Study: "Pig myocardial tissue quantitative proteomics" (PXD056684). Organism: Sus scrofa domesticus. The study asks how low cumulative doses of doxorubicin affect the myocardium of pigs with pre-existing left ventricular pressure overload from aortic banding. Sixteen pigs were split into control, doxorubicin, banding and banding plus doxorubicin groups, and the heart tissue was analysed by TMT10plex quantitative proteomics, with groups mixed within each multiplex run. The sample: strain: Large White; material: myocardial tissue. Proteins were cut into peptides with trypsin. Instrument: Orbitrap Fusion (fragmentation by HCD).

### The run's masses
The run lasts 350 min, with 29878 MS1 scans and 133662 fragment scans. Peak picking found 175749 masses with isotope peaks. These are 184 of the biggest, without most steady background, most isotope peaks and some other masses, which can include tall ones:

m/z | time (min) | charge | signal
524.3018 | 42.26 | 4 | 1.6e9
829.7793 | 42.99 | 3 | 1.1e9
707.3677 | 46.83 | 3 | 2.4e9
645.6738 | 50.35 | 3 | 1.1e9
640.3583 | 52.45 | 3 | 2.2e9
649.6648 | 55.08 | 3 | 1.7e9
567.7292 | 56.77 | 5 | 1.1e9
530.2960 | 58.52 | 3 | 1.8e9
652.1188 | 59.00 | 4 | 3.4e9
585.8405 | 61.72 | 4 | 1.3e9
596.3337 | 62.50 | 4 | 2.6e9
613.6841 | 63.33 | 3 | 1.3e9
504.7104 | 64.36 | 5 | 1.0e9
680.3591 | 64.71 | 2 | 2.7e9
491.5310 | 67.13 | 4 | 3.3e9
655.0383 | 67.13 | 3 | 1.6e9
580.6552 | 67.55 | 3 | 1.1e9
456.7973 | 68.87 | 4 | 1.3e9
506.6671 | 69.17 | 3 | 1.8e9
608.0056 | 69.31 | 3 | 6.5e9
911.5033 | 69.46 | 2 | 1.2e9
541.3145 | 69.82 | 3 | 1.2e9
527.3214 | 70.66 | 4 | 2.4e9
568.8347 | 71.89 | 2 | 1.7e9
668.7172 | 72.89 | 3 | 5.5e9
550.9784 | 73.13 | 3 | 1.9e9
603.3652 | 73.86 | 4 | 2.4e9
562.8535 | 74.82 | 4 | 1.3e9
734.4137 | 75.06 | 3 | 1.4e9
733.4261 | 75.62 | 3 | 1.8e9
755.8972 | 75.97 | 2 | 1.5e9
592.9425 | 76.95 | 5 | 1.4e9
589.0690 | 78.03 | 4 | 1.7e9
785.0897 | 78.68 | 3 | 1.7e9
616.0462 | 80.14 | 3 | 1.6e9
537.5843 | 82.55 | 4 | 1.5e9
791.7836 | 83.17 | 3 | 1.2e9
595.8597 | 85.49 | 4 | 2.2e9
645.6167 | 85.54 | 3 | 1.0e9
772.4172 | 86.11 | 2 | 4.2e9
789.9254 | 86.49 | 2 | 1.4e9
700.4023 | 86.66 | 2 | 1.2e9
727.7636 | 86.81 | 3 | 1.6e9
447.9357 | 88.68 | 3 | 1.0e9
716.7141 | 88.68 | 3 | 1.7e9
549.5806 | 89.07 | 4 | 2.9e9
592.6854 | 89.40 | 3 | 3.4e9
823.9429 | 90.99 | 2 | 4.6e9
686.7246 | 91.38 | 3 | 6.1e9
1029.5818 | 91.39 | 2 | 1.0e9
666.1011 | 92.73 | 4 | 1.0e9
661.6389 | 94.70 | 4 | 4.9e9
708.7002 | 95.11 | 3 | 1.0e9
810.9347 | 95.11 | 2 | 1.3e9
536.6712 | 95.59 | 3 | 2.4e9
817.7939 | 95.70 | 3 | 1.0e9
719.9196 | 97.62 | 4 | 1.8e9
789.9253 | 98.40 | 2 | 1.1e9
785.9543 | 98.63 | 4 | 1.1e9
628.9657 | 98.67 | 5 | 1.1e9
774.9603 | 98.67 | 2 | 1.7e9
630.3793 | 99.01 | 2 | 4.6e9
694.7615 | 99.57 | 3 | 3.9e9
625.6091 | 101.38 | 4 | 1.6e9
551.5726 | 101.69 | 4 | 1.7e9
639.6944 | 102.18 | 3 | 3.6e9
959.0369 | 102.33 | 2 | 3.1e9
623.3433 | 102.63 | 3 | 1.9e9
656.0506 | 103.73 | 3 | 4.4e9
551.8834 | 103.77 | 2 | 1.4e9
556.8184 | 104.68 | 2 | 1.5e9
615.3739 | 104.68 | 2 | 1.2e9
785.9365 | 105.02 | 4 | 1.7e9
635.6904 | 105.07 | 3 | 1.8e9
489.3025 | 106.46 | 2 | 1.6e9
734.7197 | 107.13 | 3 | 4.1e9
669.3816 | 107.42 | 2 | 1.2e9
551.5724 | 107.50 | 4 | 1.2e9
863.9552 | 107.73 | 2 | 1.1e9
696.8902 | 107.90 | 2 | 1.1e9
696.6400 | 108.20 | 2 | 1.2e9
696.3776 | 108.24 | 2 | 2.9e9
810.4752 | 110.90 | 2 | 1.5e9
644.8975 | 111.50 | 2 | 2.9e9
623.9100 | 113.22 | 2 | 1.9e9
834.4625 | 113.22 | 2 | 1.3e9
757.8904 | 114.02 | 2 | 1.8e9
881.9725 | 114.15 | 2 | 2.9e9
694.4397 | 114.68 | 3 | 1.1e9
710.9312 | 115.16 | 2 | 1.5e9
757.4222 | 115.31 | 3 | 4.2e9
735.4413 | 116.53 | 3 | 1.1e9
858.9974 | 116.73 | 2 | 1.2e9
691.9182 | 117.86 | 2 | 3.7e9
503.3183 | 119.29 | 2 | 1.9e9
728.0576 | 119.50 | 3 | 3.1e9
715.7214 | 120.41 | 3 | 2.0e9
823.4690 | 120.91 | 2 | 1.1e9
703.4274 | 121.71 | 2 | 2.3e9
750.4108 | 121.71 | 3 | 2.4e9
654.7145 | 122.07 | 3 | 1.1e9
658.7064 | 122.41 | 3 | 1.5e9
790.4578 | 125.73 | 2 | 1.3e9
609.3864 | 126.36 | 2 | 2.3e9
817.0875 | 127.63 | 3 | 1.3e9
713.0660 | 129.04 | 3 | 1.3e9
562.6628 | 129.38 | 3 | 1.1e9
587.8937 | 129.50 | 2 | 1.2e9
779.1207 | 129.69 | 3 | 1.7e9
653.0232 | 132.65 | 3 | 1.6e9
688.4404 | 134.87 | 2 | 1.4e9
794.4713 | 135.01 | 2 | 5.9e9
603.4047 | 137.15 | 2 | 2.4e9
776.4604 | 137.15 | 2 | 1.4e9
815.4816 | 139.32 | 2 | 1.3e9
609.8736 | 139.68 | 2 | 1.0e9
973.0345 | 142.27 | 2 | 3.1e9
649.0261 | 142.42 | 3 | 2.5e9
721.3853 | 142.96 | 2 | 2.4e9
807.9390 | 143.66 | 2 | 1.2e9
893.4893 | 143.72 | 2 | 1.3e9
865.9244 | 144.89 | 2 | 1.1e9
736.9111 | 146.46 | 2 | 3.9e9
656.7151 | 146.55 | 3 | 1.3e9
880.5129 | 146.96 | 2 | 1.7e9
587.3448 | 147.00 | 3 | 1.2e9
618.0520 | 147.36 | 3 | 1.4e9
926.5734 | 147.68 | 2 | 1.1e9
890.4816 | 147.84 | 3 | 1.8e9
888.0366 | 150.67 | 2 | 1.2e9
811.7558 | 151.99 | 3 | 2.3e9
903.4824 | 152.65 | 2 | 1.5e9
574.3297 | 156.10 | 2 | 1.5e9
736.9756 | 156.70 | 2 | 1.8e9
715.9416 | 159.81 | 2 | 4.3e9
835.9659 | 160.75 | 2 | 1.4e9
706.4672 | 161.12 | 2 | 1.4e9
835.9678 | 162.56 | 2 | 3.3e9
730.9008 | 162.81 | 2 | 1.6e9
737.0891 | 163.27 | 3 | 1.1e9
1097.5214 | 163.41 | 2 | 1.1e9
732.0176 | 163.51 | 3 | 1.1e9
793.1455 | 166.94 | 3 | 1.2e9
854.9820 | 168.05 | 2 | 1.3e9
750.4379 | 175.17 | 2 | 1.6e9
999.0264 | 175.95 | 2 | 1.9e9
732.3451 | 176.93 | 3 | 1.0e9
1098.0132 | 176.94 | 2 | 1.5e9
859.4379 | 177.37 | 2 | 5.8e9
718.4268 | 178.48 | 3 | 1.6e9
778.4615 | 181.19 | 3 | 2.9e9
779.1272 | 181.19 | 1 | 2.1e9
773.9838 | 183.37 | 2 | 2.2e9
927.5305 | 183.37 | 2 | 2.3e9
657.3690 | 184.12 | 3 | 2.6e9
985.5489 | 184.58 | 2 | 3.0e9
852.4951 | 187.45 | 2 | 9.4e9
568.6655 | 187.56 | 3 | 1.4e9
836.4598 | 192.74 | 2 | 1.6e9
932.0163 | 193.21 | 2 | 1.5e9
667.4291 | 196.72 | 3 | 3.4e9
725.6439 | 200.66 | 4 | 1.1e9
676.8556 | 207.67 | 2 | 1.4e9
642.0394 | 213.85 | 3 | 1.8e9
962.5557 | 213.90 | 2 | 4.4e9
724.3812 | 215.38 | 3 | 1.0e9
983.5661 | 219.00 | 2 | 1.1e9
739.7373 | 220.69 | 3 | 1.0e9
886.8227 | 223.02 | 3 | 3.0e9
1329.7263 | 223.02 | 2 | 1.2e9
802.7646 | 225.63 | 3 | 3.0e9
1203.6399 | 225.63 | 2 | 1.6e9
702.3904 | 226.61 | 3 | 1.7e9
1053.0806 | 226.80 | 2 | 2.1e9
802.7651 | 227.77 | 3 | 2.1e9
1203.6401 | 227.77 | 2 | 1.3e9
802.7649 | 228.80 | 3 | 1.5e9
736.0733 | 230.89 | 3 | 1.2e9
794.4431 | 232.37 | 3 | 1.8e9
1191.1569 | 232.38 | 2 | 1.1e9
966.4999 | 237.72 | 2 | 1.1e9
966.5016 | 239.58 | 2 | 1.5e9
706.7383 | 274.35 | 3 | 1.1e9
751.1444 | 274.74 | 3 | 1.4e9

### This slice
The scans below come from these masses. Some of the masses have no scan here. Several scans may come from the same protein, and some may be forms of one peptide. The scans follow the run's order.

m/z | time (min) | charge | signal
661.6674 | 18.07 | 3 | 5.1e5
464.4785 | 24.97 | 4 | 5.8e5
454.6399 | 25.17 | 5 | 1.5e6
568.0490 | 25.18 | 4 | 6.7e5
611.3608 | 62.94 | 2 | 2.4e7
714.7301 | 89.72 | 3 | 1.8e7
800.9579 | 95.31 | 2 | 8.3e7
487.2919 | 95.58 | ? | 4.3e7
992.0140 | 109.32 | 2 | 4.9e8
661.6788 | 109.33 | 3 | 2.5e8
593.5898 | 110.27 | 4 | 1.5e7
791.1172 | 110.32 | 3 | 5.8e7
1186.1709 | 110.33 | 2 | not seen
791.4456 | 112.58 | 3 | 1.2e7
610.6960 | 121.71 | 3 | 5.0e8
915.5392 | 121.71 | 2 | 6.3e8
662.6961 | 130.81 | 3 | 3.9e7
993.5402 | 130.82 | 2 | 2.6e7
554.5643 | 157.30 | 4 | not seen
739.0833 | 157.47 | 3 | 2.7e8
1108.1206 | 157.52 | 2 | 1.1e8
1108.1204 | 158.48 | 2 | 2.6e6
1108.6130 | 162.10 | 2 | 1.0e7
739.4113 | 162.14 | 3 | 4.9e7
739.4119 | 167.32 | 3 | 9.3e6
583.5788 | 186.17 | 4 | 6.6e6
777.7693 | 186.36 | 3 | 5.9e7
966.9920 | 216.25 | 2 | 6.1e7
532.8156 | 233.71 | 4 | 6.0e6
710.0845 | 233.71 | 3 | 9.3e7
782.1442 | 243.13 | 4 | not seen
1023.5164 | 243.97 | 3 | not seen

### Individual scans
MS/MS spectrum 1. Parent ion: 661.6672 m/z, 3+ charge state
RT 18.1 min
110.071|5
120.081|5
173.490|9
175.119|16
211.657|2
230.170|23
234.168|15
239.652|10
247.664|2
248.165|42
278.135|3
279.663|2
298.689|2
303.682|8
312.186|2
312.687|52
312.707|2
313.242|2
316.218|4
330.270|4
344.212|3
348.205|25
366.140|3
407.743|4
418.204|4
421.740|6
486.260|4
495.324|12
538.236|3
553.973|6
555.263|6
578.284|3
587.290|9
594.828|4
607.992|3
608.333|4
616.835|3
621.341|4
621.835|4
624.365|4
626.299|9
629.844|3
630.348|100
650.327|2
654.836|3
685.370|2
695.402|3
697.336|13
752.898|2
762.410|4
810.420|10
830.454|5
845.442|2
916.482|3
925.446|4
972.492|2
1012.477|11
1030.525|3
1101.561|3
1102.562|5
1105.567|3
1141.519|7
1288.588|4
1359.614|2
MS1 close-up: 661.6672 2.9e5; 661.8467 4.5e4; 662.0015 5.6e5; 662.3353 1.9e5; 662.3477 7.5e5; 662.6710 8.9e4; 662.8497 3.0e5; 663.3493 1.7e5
Peptide matches:
  [TMT6plex]-KHEAFESDLAAHQDR [60%]
  K[TMT6plex]HEAFESDLAAHQDR [40%]
Source protein: F-actin cross-linking protein (ACTN2, F1RHL9)
Annotation for the leading candidate:
  175.119 y(1)
  418.204 y(3)
  555.263 y(4)
  278.135 y(4) 2+
  626.299 y(5)
  697.336 y(6)
  810.420 y(7)
  925.446 y(8)
  1012.477 y(9)
  1141.519 y(10)
  1288.588 y(11)
  1359.614 y(12)
  495.324 b(2)
  248.165 b(2) 2+
  624.365 b(3)
  312.687 b(3) 2+
  695.402 b(4)
  348.205 b(4) 2+
  421.740 b(5) 2+
  486.260 b(6) 2+
  587.290 b(8) 2+
  538.236 y(4)-NH3
  239.652 b(2)-NH3 2+
  303.682 b(3)-H2O 2+
  578.284 b(8)-H2O 2+
  330.270 a(1)
  110.071 Imm-H
  120.081 Imm-F
  230.170 tag ion

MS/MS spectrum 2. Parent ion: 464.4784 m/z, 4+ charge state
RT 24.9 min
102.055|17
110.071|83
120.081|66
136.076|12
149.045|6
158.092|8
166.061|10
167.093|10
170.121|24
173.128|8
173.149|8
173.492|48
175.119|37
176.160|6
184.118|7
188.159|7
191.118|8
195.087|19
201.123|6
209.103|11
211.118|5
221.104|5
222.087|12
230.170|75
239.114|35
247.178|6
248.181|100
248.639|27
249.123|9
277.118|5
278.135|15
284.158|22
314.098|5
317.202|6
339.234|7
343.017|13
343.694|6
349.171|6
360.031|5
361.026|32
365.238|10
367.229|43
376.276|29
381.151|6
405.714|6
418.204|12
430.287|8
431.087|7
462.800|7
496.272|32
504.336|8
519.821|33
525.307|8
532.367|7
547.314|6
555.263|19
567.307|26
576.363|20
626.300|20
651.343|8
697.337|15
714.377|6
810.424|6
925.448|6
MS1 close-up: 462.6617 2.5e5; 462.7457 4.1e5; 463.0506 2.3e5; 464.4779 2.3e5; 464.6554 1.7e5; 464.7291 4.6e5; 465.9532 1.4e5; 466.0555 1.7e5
Peptide matches:
  [TMT6plex]-HEAFESDLAAHQDR [99%]
Source protein: F-actin cross-linking protein (ACTN2, F1RHL9)
Annotation:
  175.119 y(1)
  418.204 y(3)
  555.263 y(4)
  278.135 y(4) 2+
  626.300 y(5)
  697.337 y(6)
  349.171 y(6) 2+
  810.424 y(7)
  405.714 y(7) 2+
  925.448 y(8)
  367.229 b(1)
  184.118 b(1) 2+
  496.272 b(2)
  248.639 b(2) 2+
  567.307 b(3)
  284.158 b(3) 2+
  714.377 b(4)
  158.092 y(1)-NH3
  339.234 a(1)
  209.103 AH internal
  249.123 FE-CO internal
  277.118 FE internal
  381.151 HQD internal
  102.055 Imm-E
  110.071 Imm-H
  120.081 Imm-F
  230.170 tag ion

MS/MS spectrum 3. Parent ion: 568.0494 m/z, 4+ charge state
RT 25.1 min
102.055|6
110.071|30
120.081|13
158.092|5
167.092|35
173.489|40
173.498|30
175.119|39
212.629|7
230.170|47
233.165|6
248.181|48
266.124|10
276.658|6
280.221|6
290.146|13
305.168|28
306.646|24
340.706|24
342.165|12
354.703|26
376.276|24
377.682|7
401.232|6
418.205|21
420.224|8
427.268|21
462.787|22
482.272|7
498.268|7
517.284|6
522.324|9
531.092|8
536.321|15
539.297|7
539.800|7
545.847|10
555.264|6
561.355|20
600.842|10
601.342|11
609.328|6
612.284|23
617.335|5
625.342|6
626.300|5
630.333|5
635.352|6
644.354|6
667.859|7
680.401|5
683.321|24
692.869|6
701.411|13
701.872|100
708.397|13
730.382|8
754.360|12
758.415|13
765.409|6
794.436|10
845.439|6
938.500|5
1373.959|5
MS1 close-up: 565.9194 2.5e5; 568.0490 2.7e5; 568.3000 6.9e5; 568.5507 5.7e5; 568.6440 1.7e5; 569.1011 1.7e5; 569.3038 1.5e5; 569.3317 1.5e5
Peptide matches:
  [TMT6plex]-K[TMT6plex]HEAFESDLAAH[Carbamidomethyl]QDR [90%]
Source protein: F-actin cross-linking protein (ACTN2, F1RHL9)
Annotation:
  175.119 y(1)
  290.146 y(2)
  418.205 y(3)
  612.284 y(4)
  306.646 y(4) 2+
  683.321 y(5)
  342.165 y(5) 2+
  754.360 y(6)
  377.682 y(6) 2+
  427.268 b(3) 2+
  462.787 b(4) 2+
  536.321 b(5) 2+
  600.842 b(6) 2+
  644.354 b(7) 2+
  701.872 b(8) 2+
  758.415 b(9) 2+
  158.092 y(1)-NH3
  635.352 b(7)-H2O 2+
  692.869 b(8)-H2O 2+
  266.124 AH[Carbamidomethyl] internal
  102.055 Imm-E
  110.071 Imm-H
  120.081 Imm-F
  230.170 tag ion
  601.342 b(6) 2+ M+1

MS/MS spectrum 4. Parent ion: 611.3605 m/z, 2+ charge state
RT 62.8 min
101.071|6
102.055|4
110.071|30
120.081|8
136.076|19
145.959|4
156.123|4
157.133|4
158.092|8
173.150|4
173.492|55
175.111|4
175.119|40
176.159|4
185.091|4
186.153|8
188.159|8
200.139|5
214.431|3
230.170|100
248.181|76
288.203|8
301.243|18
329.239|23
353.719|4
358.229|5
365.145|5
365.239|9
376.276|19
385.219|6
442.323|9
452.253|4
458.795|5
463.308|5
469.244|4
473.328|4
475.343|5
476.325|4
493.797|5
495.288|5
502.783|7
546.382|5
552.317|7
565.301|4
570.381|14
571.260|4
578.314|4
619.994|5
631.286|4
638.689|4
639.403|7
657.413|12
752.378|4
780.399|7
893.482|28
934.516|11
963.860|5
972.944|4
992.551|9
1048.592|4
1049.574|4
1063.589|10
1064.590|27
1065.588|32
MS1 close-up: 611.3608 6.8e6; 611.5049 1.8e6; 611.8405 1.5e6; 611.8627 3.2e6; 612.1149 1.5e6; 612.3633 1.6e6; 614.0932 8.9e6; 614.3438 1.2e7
Peptide matches:
  [TMT6plex]-VIQSYNIR [99%]
Source protein: F-actin cross-linking protein (ACTN2, F1RHL9)
Annotation:
  175.119 y(1)
  288.203 y(2)
  780.399 y(6)
  893.482 y(7)
  329.239 b(1)
  442.323 b(2)
  570.381 b(3)
  657.413 b(4)
  934.516 b(6)
  158.092 y(1)-NH3
  385.219 y(3)-NH3
  639.403 b(4)-H2O
  301.243 a(1)
  365.145 SYN internal
  101.071 Imm-Q
  136.076 Imm-Y
  230.170 tag ion

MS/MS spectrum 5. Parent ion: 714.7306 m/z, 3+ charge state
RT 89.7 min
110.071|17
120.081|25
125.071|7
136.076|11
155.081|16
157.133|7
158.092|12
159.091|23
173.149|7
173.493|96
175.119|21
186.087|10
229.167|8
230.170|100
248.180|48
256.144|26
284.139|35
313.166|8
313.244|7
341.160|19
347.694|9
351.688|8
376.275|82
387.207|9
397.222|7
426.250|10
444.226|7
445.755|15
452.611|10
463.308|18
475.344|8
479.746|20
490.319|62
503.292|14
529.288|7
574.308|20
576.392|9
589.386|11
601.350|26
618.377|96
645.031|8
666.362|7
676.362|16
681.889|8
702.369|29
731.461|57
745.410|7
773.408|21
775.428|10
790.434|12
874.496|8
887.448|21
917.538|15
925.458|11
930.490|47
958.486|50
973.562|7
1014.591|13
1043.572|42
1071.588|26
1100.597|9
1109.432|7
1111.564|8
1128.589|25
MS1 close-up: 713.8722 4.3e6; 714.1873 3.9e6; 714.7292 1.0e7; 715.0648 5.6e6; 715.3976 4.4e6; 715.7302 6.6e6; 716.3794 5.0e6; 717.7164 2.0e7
Peptide matches:
  RQFAAQANAIGPWIQNK[TMT6plex] [99%]
Source protein: F-actin cross-linking protein (ACTN2, F1RHL9)
Annotation:
  376.275 y(1)
  490.319 y(2)
  618.377 y(3)
  731.461 y(4)
  917.538 y(5)
  1014.591 y(6)
  574.308 b(5)
  702.369 b(6)
  351.688 b(6) 2+
  773.408 b(7)
  387.207 b(7) 2+
  887.448 b(8)
  444.226 b(8) 2+
  958.486 b(9)
  479.746 b(9) 2+
  1128.589 b(11)
  601.350 y(3)-NH3
  1111.564 b(11)-NH3
  745.410 a(7)
  930.490 a(9)
  1100.597 a(11)
  1071.588 precursor 2+
  155.081 GP internal
  158.092 AN-CO internal
  186.087 AN internal
  256.144 PW-CO internal
  284.139 PW internal
  341.160 GPW internal
  397.222 PWI internal
  120.081 Imm-F
  159.091 Imm-W
  230.170 tag ion

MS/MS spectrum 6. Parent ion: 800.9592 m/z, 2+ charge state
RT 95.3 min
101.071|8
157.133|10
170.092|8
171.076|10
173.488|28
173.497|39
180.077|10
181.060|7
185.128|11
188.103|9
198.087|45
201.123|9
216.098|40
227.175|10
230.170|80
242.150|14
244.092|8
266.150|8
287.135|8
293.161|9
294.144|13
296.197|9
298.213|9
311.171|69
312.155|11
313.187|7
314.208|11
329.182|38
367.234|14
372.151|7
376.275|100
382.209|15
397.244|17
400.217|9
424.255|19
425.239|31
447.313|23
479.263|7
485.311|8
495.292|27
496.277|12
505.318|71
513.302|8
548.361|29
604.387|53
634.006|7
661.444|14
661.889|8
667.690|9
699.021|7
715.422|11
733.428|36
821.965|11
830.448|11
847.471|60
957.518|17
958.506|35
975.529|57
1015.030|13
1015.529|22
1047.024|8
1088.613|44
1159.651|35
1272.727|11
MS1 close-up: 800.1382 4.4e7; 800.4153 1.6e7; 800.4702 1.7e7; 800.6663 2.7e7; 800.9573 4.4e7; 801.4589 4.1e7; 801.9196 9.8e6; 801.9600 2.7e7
Peptide matches:
  QSILAIQNEVEK[TMT6plex] [99%]
Source protein: F-actin cross-linking protein (ACTN2, F1RHL9)
Annotation:
  376.275 y(1)
  505.318 y(2)
  604.387 y(3)
  733.428 y(4)
  847.471 y(5)
  975.529 y(6)
  1088.613 y(7)
  1159.651 y(8)
  1272.727 y(9)
  216.098 b(2)
  329.182 b(3)
  513.302 b(5)
  715.422 y(4)-H2O
  830.448 y(5)-NH3
  957.518 y(6)-H2O
  958.506 y(6)-NH3
  479.263 y(6)-H2O 2+
  198.087 b(2)-H2O
  311.171 b(3)-H2O
  312.155 b(3)-NH3
  424.255 b(4)-H2O
  425.239 b(4)-NH3
  495.292 b(5)-H2O
  496.277 b(5)-NH3
  101.071 a(1)
  188.103 a(2)
  485.311 a(5)
  157.133 LA-CO internal
  185.128 LA internal
  201.123 SI internal
  227.175 IL internal
  242.150 IQ internal
  244.092 NE internal
  296.197 SIL-H2O internal
  298.213 ILA internal
  313.187 AIQ internal
  314.208 SIL internal
  372.151 QNE internal
  230.170 tag ion

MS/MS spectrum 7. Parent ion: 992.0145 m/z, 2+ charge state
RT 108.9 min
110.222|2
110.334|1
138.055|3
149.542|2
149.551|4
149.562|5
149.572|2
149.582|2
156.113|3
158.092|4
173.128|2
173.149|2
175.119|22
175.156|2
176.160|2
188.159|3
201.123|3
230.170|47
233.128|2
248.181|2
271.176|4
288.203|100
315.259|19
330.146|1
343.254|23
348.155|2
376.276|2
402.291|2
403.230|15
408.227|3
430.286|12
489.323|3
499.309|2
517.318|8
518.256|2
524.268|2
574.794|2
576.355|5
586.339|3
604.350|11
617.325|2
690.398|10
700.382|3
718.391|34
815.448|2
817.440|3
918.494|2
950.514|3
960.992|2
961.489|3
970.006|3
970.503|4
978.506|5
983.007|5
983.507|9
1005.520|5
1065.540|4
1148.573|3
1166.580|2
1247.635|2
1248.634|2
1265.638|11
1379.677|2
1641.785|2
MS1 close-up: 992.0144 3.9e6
Peptide matches:
  [TMT6plex]-ISSSNPYSTVTVDDIR [99%]
Source protein: F-actin cross-linking protein (ACTN2, F1RHL9)
Annotation:
  175.119 y(1)
  288.203 y(2)
  403.230 y(3)
  518.256 y(4)
  617.325 y(5)
  817.440 y(7)
  918.494 y(8)
  1005.520 y(9)
  1379.677 y(12)
  343.254 b(1)
  430.286 b(2)
  517.318 b(3)
  604.350 b(4)
  718.391 b(5)
  815.448 b(6)
  978.506 b(7)
  1065.540 b(8)
  1166.580 b(9)
  158.092 y(1)-NH3
  271.176 y(2)-NH3
  499.309 b(3)-H2O
  586.339 b(4)-H2O
  700.382 b(5)-H2O
  961.489 b(7)-NH3
  1148.573 b(9)-H2O
  1247.635 b(10)-H2O
  1248.634 b(10)-NH3
  315.259 a(1)
  402.291 a(2)
  489.323 a(3)
  576.355 a(4)
  690.398 a(5)
  950.514 a(7)
  983.007 precursor-H2O 2+
  983.507 precursor-NH3 2+
  173.128 TV-CO internal
  201.123 TV internal
  330.146 PYS-H2O internal
  348.155 PYS internal
  230.170 tag ion

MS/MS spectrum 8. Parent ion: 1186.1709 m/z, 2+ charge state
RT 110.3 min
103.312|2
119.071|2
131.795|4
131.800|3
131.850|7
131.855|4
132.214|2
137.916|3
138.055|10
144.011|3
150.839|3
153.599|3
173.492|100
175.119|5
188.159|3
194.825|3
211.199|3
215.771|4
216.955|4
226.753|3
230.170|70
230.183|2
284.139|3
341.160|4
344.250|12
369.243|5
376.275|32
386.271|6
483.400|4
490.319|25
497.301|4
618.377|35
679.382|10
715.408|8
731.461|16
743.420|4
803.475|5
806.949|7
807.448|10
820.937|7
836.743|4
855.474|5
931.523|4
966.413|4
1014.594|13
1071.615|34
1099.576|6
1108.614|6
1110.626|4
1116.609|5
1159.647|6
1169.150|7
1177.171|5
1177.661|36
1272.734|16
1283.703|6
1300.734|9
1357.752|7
Compared with scan 5, this peptide measures about 229.16 Da heavier. Recurring here: scan 5's y(1), y(2), y(3), y(4) and y(6). Shifted by that mass: that scan's b(5) to 803.475, b(6) to 931.523, b(8) to 1116.609, b(11) to 1357.752.
Peptide matches:
  [TMT6plex]-RQFAAQANAIGPWIQNK[TMT6plex] [99%]
Source protein: F-actin cross-linking protein (ACTN2, F1RHL9)
Annotation:
  376.275 y(1)
  490.319 y(2)
  618.377 y(3)
  731.461 y(4)
  1014.594 y(6)
  1071.615 y(7)
  386.271 b(1)
  803.475 b(5)
  931.523 b(6)
  1116.609 b(8)
  1300.734 b(10)
  1357.752 b(11)
  679.382 b(11) 2+
  497.301 b(2)-NH3
  715.408 b(4)-NH3
  1099.576 b(8)-NH3
  1283.703 b(10)-NH3
  1272.734 a(10)
  1177.171 precursor-H2O 2+
  1177.661 precursor-NH3 2+
  284.139 PW internal
  341.160 GPW internal
  230.170 tag ion

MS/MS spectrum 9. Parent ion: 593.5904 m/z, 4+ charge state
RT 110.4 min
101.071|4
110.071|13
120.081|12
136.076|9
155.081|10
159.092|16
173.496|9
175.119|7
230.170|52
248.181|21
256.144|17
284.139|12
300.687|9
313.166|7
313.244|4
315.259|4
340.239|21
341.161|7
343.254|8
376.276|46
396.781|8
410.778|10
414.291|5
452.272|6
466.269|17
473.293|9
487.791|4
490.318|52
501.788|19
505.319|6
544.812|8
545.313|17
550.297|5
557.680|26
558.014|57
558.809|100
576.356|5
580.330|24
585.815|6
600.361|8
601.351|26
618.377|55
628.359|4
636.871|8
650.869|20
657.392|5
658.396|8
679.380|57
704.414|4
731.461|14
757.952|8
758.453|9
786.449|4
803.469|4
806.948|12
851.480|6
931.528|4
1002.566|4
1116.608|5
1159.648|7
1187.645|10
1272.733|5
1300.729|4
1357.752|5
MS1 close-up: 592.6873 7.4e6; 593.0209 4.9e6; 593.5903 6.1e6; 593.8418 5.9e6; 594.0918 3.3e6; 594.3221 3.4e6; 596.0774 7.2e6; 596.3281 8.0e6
Same neutral mass as scan 8, at another charge and at about the same time. Shared peaks include that scan's b(8), b(10), b(11), b(11) 2+, y(1), y(2), y(3) and y(4).
Peptide matches:
  [TMT6plex]-RQFAAQANAIGPWIQNK[TMT6plex] [99%]
Source protein: F-actin cross-linking protein (ACTN2, F1RHL9)
Annotation:
  376.276 y(1)
  490.318 y(2)
  618.377 y(3)
  731.461 y(4)
  803.469 b(5)
  931.528 b(6)
  466.269 b(6) 2+
  1002.566 b(7)
  501.788 b(7) 2+
  1116.608 b(8)
  558.809 b(8) 2+
  1187.645 b(9)
  1300.729 b(10)
  650.869 b(10) 2+
  1357.752 b(11)
  679.380 b(11) 2+
  473.293 y(2)-NH3
  600.361 y(3)-H2O
  601.351 y(3)-NH3
  786.449 b(5)-NH3
  550.297 b(8)-NH3 2+
  585.815 b(9)-NH3 2+
  1159.648 a(9)
  1272.733 a(10)
  155.081 GP internal
  256.144 PW-CO internal
  284.139 PW internal
  341.161 GPW internal
  101.071 Imm-Q
  120.081 Imm-F
  159.092 Imm-W
  230.170 tag ion

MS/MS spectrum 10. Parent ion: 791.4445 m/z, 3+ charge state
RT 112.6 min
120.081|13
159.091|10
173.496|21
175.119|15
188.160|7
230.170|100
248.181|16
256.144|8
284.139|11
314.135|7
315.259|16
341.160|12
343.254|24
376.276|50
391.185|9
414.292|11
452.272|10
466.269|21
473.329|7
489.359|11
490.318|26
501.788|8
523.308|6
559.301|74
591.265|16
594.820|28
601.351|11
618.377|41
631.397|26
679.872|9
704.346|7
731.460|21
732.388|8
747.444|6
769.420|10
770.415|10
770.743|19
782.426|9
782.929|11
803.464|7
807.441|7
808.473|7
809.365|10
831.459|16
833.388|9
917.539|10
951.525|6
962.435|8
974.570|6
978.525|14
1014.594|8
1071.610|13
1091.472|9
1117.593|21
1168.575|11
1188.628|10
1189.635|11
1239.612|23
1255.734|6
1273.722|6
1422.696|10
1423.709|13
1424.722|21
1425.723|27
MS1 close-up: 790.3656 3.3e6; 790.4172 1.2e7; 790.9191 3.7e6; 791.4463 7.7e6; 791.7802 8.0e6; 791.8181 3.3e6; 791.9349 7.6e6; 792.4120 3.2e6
Compared with scan 9, this peptide measures about 0.98 Da heavier. The peaks in common include scan 9's b(5), b(6) 2+, b(7) 2+, y(1), y(2), y(3) and y(4). Moved by the same mass, divided by the ion's charge: scan 9's b(8) to 1117.593, b(8) 2+ to 559.301, b(9) to 1188.628, b(11) 2+ to 679.872.
Peptide matches:
  [TMT6plex]-RQFAAQAN[Deamidated]AIGPWIQNK[TMT6plex] [99%]
Source protein: F-actin cross-linking protein (ACTN2, F1RHL9)
Annotation:
  376.276 y(1)
  490.318 y(2)
  618.377 y(3)
  731.460 y(4)
  917.539 y(5)
  1014.594 y(6)
  1071.610 y(7)
  1255.734 y(9)
  803.464 b(5)
  466.269 b(6) 2+
  501.788 b(7) 2+
  1117.593 b(8)
  559.301 b(8) 2+
  1188.628 b(9)
  594.820 b(9) 2+
  679.872 b(11) 2+
  601.351 y(3)-NH3
  341.160 GPW internal
  120.081 Imm-F
  159.091 Imm-W
  230.170 tag ion
  1189.635 b(9) M+1

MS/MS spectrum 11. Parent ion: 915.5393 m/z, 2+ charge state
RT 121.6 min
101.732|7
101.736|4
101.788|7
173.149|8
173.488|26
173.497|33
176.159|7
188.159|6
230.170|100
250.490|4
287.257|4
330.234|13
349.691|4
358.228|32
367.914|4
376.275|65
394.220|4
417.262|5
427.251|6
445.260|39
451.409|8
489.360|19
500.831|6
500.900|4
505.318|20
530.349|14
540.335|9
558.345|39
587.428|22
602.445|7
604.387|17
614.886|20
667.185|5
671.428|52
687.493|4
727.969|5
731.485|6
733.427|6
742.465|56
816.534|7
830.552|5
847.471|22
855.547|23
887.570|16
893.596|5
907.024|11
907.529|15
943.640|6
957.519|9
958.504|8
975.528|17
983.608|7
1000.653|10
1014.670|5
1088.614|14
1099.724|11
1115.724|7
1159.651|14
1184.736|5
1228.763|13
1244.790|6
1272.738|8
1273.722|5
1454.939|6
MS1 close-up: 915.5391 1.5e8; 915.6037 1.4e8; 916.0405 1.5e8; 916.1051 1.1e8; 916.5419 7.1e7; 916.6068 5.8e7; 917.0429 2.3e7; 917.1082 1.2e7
Relative to scan 6, the neutral mass is about 229.16 Da heavier. Shared peaks include that scan's y(2), y(3), y(4), y(5), y(6), y(7), y(8) and y(9). Shifted by that mass: scan 6's b(2) to 445.260, b(3) to 558.345, b(5) to 742.465.
Peptide matches:
  [TMT6plex]-QSILAIQNEVEK[TMT6plex] [99%]
Source protein: F-actin cross-linking protein (ACTN2, F1RHL9)
Annotation:
  376.275 y(1)
  505.318 y(2)
  604.387 y(3)
  733.427 y(4)
  847.471 y(5)
  975.528 y(6)
  1088.614 y(7)
  1159.651 y(8)
  1272.738 y(9)
  358.228 b(1)
  445.260 b(2)
  558.345 b(3)
  671.428 b(4)
  742.465 b(5)
  855.547 b(6)
  983.608 b(7)
  957.519 y(6)-H2O
  958.504 y(6)-NH3
  427.251 b(2)-H2O
  540.335 b(3)-H2O
  330.234 a(1)
  417.262 a(2)
  530.349 a(3)
  907.024 precursor-NH3 2+
  230.170 tag ion
  907.529 precursor-NH3 2+ M+1

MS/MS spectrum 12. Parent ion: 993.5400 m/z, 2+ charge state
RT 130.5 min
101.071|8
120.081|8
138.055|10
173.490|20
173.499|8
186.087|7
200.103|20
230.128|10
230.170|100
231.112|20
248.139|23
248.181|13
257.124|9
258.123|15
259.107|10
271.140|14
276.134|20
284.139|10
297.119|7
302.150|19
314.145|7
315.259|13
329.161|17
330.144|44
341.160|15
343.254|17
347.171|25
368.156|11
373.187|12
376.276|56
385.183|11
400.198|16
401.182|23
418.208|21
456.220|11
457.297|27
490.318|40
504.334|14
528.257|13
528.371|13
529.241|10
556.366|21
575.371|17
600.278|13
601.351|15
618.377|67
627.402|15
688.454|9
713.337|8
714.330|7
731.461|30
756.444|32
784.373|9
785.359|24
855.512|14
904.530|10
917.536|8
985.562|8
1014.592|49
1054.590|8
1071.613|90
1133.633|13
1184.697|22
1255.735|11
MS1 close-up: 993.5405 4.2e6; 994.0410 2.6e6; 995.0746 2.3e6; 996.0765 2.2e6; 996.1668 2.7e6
Relative to scan 5, this peptide measures about 156.10 Da lighter. The peaks in common include that scan's y(1), y(2), y(3), y(4), y(5) and y(6). Moved by the same mass: that scan's b(5) to 418.208 (b(4) here).
Peptide matches:
  QFAAQANAIGPWIQNK[TMT6plex] [99%]
Source protein: F-actin cross-linking protein (ACTN2, F1RHL9)
Annotation:
  376.276 y(1)
  490.318 y(2)
  618.377 y(3)
  731.461 y(4)
  917.536 y(5)
  1014.592 y(6)
  1071.613 y(7)
  1184.697 y(8)
  1255.735 y(9)
  276.134 b(2)
  347.171 b(3)
  418.208 b(4)
  601.351 y(3)-NH3
  1054.590 y(7)-NH3
  258.123 b(2)-H2O
  259.107 b(2)-NH3
  329.161 b(3)-H2O
  330.144 b(3)-NH3
  400.198 b(4)-H2O
  401.182 b(4)-NH3
  528.257 b(5)-H2O
  529.241 b(5)-NH3
  600.278 b(6)-NH3
  713.337 b(7)-H2O
  784.373 b(8)-H2O
  785.359 b(8)-NH3
  101.071 a(1)
  248.139 a(2)
  186.087 AN internal
  200.103 AQ internal
  257.124 ANA internal
  271.140 AAQ internal
  284.139 PW internal
  314.145 QAN internal
  341.160 GPW internal
  385.183 AQAN internal
  120.081 Imm-F
  230.170 tag ion

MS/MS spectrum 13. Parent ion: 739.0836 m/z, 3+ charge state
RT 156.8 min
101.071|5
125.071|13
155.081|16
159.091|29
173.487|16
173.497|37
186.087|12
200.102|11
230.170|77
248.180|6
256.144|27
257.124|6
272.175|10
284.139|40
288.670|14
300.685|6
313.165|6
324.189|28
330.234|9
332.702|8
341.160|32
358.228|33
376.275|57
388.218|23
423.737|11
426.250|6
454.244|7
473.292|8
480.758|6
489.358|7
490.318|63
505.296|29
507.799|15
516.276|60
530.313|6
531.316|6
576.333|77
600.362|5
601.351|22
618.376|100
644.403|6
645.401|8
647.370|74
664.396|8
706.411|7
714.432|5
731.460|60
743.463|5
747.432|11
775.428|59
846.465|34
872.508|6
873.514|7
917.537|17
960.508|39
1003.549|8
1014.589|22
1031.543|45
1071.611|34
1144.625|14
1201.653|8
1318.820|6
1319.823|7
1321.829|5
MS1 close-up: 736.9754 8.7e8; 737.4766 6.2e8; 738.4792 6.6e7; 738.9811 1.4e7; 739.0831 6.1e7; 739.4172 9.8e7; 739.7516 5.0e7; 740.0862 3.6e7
Compared with scan 12, the neutral mass is about 229.16 Da heavier. Shared peaks include that scan's y(1), y(2), y(3), y(4), y(5), y(6) and y(7). Moved by the same mass: that scan's b(2) to 505.296, b(3) to 576.333, b(4) to 647.370.
Peptide matches:
  [TMT6plex]-QFAAQANAIGPWIQNK[TMT6plex] [99%]
Source protein: F-actin cross-linking protein (ACTN2, F1RHL9)
Annotation:
  376.275 y(1)
  490.318 y(2)
  618.376 y(3)
  731.460 y(4)
  917.537 y(5)
  1014.589 y(6)
  507.799 y(6) 2+
  1071.611 y(7)
  358.228 b(1)
  505.296 b(2)
  576.333 b(3)
  647.370 b(4)
  775.428 b(5)
  846.465 b(6)
  960.508 b(7)
  1031.543 b(8)
  1144.625 b(9)
  1201.653 b(10)
  473.292 y(2)-NH3
  600.362 y(3)-H2O
  601.351 y(3)-NH3
  714.432 y(4)-NH3
  330.234 a(1)
  747.432 a(5)
  1003.549 a(8)
  155.081 GP internal
  186.087 AN internal
  200.102 AQ internal
  256.144 PW-CO internal
  257.124 ANA internal
  284.139 PW internal
  341.160 GPW internal
  454.244 IGPW internal
  101.071 Imm-Q
  159.091 Imm-W
  230.170 tag ion

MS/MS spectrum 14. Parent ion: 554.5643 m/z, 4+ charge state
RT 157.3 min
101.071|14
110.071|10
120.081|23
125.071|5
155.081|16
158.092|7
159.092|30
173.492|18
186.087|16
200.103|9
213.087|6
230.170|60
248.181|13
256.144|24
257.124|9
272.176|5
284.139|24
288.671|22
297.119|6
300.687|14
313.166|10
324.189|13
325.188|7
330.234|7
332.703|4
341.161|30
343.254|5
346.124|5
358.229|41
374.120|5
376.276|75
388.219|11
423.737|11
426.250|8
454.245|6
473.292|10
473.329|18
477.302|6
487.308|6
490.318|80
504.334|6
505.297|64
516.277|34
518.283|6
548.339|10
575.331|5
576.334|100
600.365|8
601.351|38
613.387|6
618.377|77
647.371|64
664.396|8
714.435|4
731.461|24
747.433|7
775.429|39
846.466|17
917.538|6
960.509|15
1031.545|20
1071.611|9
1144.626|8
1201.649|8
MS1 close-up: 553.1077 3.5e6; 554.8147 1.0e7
The same neutral mass as scan 13, in a different charge state. Recurring here: scan 13's b(9), b(10), y(1), y(2), y(3), y(4), y(5) and y(7).
Peptide matches:
  [TMT6plex]-QFAAQANAIGPWIQNK[TMT6plex] [99%]
Source protein: F-actin cross-linking protein (ACTN2, F1RHL9)
Annotation:
  376.276 y(1)
  490.318 y(2)
  618.377 y(3)
  731.461 y(4)
  917.538 y(5)
  1071.611 y(7)
  358.229 b(1)
  505.297 b(2)
  576.334 b(3)
  647.371 b(4)
  775.429 b(5)
  846.466 b(6)
  960.509 b(7)
  1031.545 b(8)
  1144.626 b(9)
  1201.649 b(10)
  473.292 y(2)-NH3
  600.365 y(3)-H2O
  601.351 y(3)-NH3
  714.435 y(4)-NH3
  330.234 a(1)
  477.302 a(2)
  548.339 a(3)
  747.433 a(5)
  155.081 GP internal
  158.092 AN-CO internal
  186.087 AN internal
  200.103 AQ internal
  256.144 PW-CO internal
  257.124 ANA internal
  284.139 PW internal
  341.161 GPW internal
  454.245 IGPW internal
  101.071 Imm-Q
  120.081 Imm-F
  159.092 Imm-W
  230.170 tag ion

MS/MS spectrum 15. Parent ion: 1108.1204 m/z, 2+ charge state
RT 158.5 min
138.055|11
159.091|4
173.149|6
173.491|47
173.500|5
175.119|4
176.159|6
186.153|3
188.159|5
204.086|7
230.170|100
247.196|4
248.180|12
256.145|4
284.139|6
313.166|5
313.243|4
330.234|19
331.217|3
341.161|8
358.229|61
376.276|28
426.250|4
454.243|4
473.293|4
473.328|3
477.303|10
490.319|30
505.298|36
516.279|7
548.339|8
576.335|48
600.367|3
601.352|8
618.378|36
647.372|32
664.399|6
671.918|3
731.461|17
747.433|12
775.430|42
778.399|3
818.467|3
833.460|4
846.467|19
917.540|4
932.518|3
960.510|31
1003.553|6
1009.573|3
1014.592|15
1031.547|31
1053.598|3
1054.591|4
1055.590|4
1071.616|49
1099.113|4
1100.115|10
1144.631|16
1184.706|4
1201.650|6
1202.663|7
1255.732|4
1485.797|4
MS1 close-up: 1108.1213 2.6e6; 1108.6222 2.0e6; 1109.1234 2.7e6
The same neutral mass as scan 14, at another charge. Recurring here: scan 14's b(9), b(10), y(1), y(2), y(3), y(4), y(5) and y(7).
Peptide matches:
  [TMT6plex]-QFAAQANAIGPWIQNK[TMT6plex] [99%]
Source protein: F-actin cross-linking protein (ACTN2, F1RHL9)
Annotation:
  376.276 y(1)
  490.319 y(2)
  618.378 y(3)
  731.461 y(4)
  917.540 y(5)
  1014.592 y(6)
  1071.616 y(7)
  1184.706 y(8)
  1255.732 y(9)
  358.229 b(1)
  505.298 b(2)
  576.335 b(3)
  647.372 b(4)
  775.430 b(5)
  846.467 b(6)
  960.510 b(7)
  1031.547 b(8)
  1144.631 b(9)
  1201.650 b(10)
  473.293 y(2)-NH3
  600.367 y(3)-H2O
  601.352 y(3)-NH3
  1054.591 y(7)-NH3
  330.234 a(1)
  477.303 a(2)
  548.339 a(3)
  747.433 a(5)
  818.467 a(6)
  932.518 a(7)
  1003.553 a(8)
  1099.113 precursor-H2O 2+
  256.145 PW-CO internal
  284.139 PW internal
  341.161 GPW internal
  454.243 IGPW internal
  159.091 Imm-W
  230.170 tag ion
  1055.590 y(7)-NH3 M+1
  1202.663 b(10) M+1

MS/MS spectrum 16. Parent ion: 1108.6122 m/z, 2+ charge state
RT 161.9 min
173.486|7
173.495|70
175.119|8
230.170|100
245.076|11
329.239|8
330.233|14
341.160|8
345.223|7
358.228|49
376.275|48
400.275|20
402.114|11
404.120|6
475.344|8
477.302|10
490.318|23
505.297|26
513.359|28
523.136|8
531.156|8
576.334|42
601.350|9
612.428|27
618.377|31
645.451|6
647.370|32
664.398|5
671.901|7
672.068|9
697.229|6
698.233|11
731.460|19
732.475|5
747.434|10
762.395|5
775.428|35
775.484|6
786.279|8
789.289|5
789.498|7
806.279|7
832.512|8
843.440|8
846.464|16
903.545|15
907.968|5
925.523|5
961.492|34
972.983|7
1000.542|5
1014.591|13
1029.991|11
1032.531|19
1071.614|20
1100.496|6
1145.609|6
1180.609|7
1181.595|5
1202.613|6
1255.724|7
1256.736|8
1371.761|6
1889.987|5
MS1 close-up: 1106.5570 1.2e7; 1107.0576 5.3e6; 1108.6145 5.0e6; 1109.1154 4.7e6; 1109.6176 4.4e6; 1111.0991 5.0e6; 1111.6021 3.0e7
Against scan 13, the neutral mass is about 0.98 Da heavier. Shared peaks include scan 13's b(5), b(6), y(1), y(2), y(3), y(4), y(6) and y(7). Moved by the same mass: scan 13's b(7) to 961.492, b(8) to 1032.531, b(9) to 1145.609.
Peptide matches:
  [TMT6plex]-QFAAQAN[Deamidated]AIGPWIQNK[TMT6plex] [99%]
Source protein: F-actin cross-linking protein (ACTN2, F1RHL9)
Annotation:
  376.275 y(1)
  490.318 y(2)
  618.377 y(3)
  731.460 y(4)
  1014.591 y(6)
  1071.614 y(7)
  1255.724 y(9)
  358.228 b(1)
  505.297 b(2)
  576.334 b(3)
  647.370 b(4)
  775.428 b(5)
  846.464 b(6)
  961.492 b(7)
  1032.531 b(8)
  1145.609 b(9)
  601.350 y(3)-NH3
  330.233 a(1)
  477.302 a(2)
  747.434 a(5)
  341.160 GPW internal
  230.170 tag ion
  1256.736 y(9) M+1

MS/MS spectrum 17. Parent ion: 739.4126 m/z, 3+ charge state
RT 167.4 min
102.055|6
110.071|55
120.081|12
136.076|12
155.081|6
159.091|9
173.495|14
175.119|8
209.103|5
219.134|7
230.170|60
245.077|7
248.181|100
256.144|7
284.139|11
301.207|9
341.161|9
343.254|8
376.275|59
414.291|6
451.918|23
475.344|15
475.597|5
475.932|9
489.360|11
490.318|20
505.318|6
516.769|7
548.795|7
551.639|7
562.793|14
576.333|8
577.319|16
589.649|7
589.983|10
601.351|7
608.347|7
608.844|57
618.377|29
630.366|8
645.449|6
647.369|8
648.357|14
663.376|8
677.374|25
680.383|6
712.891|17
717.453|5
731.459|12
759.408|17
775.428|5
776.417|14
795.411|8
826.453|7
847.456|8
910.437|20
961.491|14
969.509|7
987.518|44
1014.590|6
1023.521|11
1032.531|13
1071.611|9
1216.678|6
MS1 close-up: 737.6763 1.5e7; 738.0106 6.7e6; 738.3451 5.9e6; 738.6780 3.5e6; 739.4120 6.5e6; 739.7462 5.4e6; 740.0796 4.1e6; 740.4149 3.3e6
Same neutral mass as scan 16, in a different charge state, but 6 min later. A modification may sit on another residue here, which would move the fragments between the two sites. Shared peaks include scan 16's b(7), b(8), y(1), y(2), y(3), y(4), y(6) and y(7).
Peptide matches:
  [TMT6plex]-Q[Deamidated]FAAQANAIGPWIQNK[TMT6plex] [95%]
Source protein: F-actin cross-linking protein (ACTN2, F1RHL9)
Annotation:
  376.275 y(1)
  490.318 y(2)
  618.377 y(3)
  731.459 y(4)
  1014.590 y(6)
  1071.611 y(7)
  577.319 b(3)
  648.357 b(4)
  776.417 b(5)
  847.456 b(6)
  961.491 b(7)
  1032.531 b(8)
  601.351 y(3)-NH3
  341.161 GPW internal
  120.081 Imm-F
  159.091 Imm-W
  230.170 tag ion

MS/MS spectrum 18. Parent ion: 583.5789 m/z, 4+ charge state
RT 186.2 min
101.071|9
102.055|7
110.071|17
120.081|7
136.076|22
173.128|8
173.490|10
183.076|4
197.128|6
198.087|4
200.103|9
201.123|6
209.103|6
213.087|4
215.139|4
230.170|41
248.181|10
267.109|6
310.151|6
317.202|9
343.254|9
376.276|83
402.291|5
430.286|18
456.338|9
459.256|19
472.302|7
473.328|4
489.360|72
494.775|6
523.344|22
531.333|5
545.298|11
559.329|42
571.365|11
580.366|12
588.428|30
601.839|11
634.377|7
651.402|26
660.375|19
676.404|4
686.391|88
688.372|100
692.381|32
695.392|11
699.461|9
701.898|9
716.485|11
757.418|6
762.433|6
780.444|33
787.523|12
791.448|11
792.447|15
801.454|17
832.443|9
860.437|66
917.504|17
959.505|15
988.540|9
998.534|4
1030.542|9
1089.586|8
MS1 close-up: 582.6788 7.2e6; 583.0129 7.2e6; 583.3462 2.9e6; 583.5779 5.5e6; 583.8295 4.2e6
Peptide matches:
  [TMT6plex]-SIEEIQSLITAHEQFK[TMT6plex] [99%]
Source protein: F-actin cross-linking protein (ACTN2, F1RHL9)
Annotation:
  376.276 y(1)
  523.344 y(2)
  651.402 y(3)
  780.444 y(4)
  917.504 y(5)
  459.256 y(5) 2+
  988.540 y(6)
  494.775 y(6) 2+
  1089.586 y(7)
  545.298 y(7) 2+
  601.839 y(8) 2+
  701.898 y(10) 2+
  317.202 b(1)
  430.286 b(2)
  559.329 b(3)
  688.372 b(4)
  801.454 b(5)
  634.377 y(3)-NH3
  762.433 y(4)-H2O
  757.418 y(11)-NH3 2+
  998.534 b(7)-H2O
  832.443 b(13)-NH3 2+
  402.291 a(2)
  531.333 a(3)
  660.375 a(4)
  173.128 SL-CO internal
  197.128 IT-H2O internal
  201.123 SL internal
  209.103 AH internal
  215.139 IT internal
  267.109 HE internal
  310.151 TAH internal
  101.071 Imm-Q
  102.055 Imm-E
  110.071 Imm-H
  120.081 Imm-F
  230.170 tag ion

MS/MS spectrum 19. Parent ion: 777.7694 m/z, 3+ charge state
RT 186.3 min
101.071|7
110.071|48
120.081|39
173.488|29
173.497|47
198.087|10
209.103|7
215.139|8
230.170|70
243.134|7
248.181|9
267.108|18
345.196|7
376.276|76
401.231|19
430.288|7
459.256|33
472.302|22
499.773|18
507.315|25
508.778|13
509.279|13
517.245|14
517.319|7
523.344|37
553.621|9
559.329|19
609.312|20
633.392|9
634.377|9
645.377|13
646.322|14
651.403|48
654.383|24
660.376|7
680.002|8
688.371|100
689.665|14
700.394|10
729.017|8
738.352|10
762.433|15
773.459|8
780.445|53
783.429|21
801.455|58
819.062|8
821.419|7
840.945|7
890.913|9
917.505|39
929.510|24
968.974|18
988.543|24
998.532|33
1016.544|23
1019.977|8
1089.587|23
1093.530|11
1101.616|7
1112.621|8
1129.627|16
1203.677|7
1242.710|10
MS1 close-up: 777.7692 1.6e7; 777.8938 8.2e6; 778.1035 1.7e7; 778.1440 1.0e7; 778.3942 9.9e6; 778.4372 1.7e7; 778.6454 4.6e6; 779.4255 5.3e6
Same neutral mass as scan 18, in a different charge state and at about the same time. Shared peaks include scan 18's y(1), y(2), y(3), y(4), y(5), y(5) 2+, y(6) and y(7).
Peptide matches:
  [TMT6plex]-SIEEIQSLITAHEQFK[TMT6plex] [99%]
Source protein: F-actin cross-linking protein (ACTN2, F1RHL9)
Annotation:
  376.276 y(1)
  523.344 y(2)
  651.403 y(3)
  780.445 y(4)
  917.505 y(5)
  459.256 y(5) 2+
  988.543 y(6)
  1089.587 y(7)
  430.288 b(2)
  559.329 b(3)
  688.371 b(4)
  801.455 b(5)
  929.510 b(6)
  1016.544 b(7)
  1129.627 b(8)
  1242.710 b(9)
  840.945 b(13) 2+
  633.392 y(3)-H2O
  634.377 y(3)-NH3
  762.433 y(4)-H2O
  998.532 b(7)-H2O
  660.376 a(4)
  773.459 a(5)
  209.103 AH internal
  215.139 IT internal
  243.134 IE internal
  267.108 HE internal
  101.071 Imm-Q
  110.071 Imm-H
  120.081 Imm-F
  230.170 tag ion

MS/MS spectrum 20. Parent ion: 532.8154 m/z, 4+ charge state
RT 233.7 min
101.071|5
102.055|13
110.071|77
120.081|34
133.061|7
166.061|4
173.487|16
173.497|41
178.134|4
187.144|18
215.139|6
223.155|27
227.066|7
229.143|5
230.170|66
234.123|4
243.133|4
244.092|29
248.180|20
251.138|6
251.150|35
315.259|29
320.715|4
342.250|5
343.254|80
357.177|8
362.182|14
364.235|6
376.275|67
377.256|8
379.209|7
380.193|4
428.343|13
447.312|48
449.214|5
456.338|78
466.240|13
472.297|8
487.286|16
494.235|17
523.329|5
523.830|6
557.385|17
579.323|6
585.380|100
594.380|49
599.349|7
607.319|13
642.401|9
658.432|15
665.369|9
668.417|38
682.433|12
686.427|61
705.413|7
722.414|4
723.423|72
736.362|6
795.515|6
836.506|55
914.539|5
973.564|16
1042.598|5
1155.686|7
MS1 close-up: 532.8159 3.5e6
Peptide matches:
  [TMT6plex]-LLETIDQLHLEFAK[TMT6plex] [99%]
Source protein: F-actin cross-linking protein (ACTN2, F1RHL9)
Annotation:
  376.275 y(1)
  447.312 y(2)
  594.380 y(3)
  723.423 y(4)
  836.506 y(5)
  973.564 y(6)
  487.286 y(6) 2+
  665.369 y(9) 2+
  343.254 b(1)
  456.338 b(2)
  585.380 b(3)
  686.427 b(4)
  914.539 b(6)
  1042.598 b(7)
  1155.686 b(8)
  705.413 y(4)-H2O
  599.349 y(8)-NH3 2+
  668.417 b(4)-H2O
  315.259 a(1)
  428.343 a(2)
  557.385 a(3)
  658.432 a(4)
  187.144 TI-CO internal
  215.139 TI internal
  223.155 LH-CO internal
  243.133 LE internal
  244.092 DQ internal
  251.150 LH internal
  357.177 IDQ internal
  362.182 HLE-H2O internal
  364.235 LHL internal
  379.209 QLH internal
  380.193 HLE internal
  494.235 DQLH internal
  101.071 Imm-Q
  102.055 Imm-E
  110.071 Imm-H
  120.081 Imm-F
  230.170 tag ion

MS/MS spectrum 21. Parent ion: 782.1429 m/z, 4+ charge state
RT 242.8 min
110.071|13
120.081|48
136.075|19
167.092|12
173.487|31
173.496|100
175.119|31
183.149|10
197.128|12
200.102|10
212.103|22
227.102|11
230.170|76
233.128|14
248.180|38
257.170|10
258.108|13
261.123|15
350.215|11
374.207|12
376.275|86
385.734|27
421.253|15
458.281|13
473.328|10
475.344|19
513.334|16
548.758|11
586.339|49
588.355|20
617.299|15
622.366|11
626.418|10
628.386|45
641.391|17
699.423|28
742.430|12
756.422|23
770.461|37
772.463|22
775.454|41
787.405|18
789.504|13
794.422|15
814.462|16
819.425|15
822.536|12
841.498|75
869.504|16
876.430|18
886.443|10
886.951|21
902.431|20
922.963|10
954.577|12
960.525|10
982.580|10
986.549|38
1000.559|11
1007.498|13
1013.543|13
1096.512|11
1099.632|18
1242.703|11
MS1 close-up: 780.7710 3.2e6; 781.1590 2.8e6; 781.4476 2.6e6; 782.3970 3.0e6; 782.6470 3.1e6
Peptide matches:
  [TMT6plex]-VEQIAAIAQELNELDYH[Carbamidomethyl]DAVNVNDR [40%]
Source protein: F-actin cross-linking protein (ACTN2, F1RHL9), if the peptide is right
Annotation:
  175.119 y(1)
  617.299 y(5)
  787.405 y(7)
  902.431 y(8)
  1096.512 y(9)
  548.758 y(9) 2+
  458.281 b(2)
  586.339 b(3)
  699.423 b(4)
  770.461 b(5)
  841.498 b(6)
  954.577 b(7)
  110.071 Imm-H
  136.075 Imm-Y
  230.170 tag ion

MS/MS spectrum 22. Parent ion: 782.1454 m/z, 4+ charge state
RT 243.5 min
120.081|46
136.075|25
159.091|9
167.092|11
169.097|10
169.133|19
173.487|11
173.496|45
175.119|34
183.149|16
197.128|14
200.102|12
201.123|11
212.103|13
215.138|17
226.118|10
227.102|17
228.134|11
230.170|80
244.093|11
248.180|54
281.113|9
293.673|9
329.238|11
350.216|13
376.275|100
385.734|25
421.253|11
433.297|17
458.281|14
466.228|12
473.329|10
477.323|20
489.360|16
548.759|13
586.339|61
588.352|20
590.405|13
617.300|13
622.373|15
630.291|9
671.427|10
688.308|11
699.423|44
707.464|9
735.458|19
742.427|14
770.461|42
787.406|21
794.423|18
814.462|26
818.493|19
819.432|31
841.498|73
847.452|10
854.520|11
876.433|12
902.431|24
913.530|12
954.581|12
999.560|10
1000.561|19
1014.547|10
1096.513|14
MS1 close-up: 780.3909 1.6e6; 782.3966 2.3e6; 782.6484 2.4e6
Peptide matches:
  [TMT6plex]-VEQIAAIAQELNELDYH[Carbamidomethyl]DAVNVNDR [90%]
Source protein: F-actin cross-linking protein (ACTN2, F1RHL9)
Annotation:
  175.119 y(1)
  617.300 y(5)
  787.406 y(7)
  902.431 y(8)
  1096.513 y(9)
  548.759 y(9) 2+
  630.291 y(10) 2+
  329.238 b(1)
  458.281 b(2)
  586.339 b(3)
  699.423 b(4)
  770.461 b(5)
  841.498 b(6)
  954.581 b(7)
  671.427 a(4)
  136.075 Imm-Y
  230.170 tag ion

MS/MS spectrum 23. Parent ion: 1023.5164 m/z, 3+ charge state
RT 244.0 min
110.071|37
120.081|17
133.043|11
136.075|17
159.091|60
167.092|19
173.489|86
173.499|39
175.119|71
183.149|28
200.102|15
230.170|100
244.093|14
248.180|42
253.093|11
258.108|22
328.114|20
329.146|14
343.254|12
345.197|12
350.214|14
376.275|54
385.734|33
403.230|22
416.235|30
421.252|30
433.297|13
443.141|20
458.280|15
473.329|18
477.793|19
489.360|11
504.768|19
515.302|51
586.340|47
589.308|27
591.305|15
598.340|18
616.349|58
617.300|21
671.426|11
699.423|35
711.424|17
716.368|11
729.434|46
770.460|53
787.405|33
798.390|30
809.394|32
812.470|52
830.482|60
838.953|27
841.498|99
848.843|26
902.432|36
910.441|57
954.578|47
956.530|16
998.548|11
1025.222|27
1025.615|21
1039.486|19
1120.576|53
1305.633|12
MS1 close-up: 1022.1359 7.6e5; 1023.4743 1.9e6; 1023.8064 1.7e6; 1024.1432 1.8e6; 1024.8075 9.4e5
Against scan 22, this peptide measures about 57.03 Da lighter. Recurring here: scan 22's b(4), b(5), b(6), b(7), y(1), y(5), y(7) and y(8). Shifted by that mass: scan 22's y(9) to 1039.486.
Peptide matches:
  [TMT6plex]-VEQIAAIAQELNELDYHDAVNVNDR [99%]
Source protein: F-actin cross-linking protein (ACTN2, F1RHL9)
Annotation:
  175.119 y(1)
  617.300 y(5)
  716.368 y(6)
  787.405 y(7)
  902.432 y(8)
  1039.486 y(9)
  458.280 b(2)
  586.340 b(3)
  699.423 b(4)
  770.460 b(5)
  841.498 b(6)
  954.578 b(7)
  1025.615 b(8)
  671.426 a(4)
  329.146 AQE internal
  110.071 Imm-H
  136.075 Imm-Y
  230.170 tag ion
Looks chimeric with: [TMT6plex]-DAVTLTWC[Carbamidomethyl]EPDDDGGSPITGYWVER, 3+, precursor 1023.47. Ions: y(3) 403.230, b(2) 416.235, b(3) 515.302, y(4) 589.308, b(4) 616.349, b(5) 729.434, y(6) 809.394, b(6) 830.482, y(7) 910.441, y(9) 1120.576, b(9) 1305.633

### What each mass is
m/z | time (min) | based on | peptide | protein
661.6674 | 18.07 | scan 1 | [TMT6plex]-KHEAFESDLAAHQDR (site uncertain) | ACTN2
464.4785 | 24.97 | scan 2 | [TMT6plex]-HEAFESDLAAHQDR | ACTN2
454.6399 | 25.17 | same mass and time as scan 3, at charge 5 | [TMT6plex]-K[TMT6plex]HEAFESDLAAH[Carbamidomethyl]QDR | ACTN2
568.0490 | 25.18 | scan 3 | [TMT6plex]-K[TMT6plex]HEAFESDLAAH[Carbamidomethyl]QDR | ACTN2
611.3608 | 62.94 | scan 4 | [TMT6plex]-VIQSYNIR | ACTN2
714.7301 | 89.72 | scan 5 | RQFAAQANAIGPWIQNK[TMT6plex] | ACTN2
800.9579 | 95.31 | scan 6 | QSILAIQNEVEK[TMT6plex] | ACTN2
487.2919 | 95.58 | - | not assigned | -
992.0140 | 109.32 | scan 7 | [TMT6plex]-ISSSNPYSTVTVDDIR | ACTN2
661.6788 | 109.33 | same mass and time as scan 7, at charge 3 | [TMT6plex]-ISSSNPYSTVTVDDIR | ACTN2
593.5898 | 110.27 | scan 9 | [TMT6plex]-RQFAAQANAIGPWIQNK[TMT6plex] | ACTN2
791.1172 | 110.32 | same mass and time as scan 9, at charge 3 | [TMT6plex]-RQFAAQANAIGPWIQNK[TMT6plex] | ACTN2
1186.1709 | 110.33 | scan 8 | [TMT6plex]-RQFAAQANAIGPWIQNK[TMT6plex] | ACTN2
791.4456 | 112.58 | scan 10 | [TMT6plex]-RQFAAQAN[Deamidated]AIGPWIQNK[TMT6plex] | ACTN2
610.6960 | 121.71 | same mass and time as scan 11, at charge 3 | [TMT6plex]-QSILAIQNEVEK[TMT6plex] | ACTN2
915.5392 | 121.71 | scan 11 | [TMT6plex]-QSILAIQNEVEK[TMT6plex] | ACTN2
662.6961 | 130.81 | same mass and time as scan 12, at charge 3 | QFAAQANAIGPWIQNK[TMT6plex] | ACTN2
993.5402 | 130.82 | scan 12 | QFAAQANAIGPWIQNK[TMT6plex] | ACTN2
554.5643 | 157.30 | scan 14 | [TMT6plex]-QFAAQANAIGPWIQNK[TMT6plex] | ACTN2
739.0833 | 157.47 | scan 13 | [TMT6plex]-QFAAQANAIGPWIQNK[TMT6plex] | ACTN2
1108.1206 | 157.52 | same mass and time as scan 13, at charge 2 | [TMT6plex]-QFAAQANAIGPWIQNK[TMT6plex] | ACTN2
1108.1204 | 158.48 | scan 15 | [TMT6plex]-QFAAQANAIGPWIQNK[TMT6plex] | ACTN2
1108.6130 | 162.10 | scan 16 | [TMT6plex]-QFAAQAN[Deamidated]AIGPWIQNK[TMT6plex] | ACTN2
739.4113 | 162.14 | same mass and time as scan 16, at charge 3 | [TMT6plex]-QFAAQAN[Deamidated]AIGPWIQNK[TMT6plex] | ACTN2
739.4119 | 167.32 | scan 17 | [TMT6plex]-Q[Deamidated]FAAQANAIGPWIQNK[TMT6plex] | ACTN2
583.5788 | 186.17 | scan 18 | [TMT6plex]-SIEEIQSLITAHEQFK[TMT6plex] | ACTN2
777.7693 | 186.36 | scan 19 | [TMT6plex]-SIEEIQSLITAHEQFK[TMT6plex] | ACTN2
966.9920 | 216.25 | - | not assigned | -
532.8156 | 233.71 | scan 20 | [TMT6plex]-LLETIDQLHLEFAK[TMT6plex] | ACTN2
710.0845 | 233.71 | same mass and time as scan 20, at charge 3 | [TMT6plex]-LLETIDQLHLEFAK[TMT6plex] | ACTN2
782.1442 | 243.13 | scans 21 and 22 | [TMT6plex]-VEQIAAIAQELNELDYH[Carbamidomethyl]DAVNVNDR | ACTN2
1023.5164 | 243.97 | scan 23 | [TMT6plex]-VEQIAAIAQELNELDYHDAVNVNDR | ACTN2

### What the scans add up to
- Scans 1, 2, 3, 4, 5, 6, 7, 8, 9, 10, 11, 12, 13, 14, 15, 16, 17, 18, 19, 20, 22 and 23: 10 peptides of F-actin cross-linking protein (ACTN2, F1RHL9). These scans cover residues 443-482, 510-523, 547-562, 573-608 and 640-656 of its 894 residues. Scan 21 may belong here too.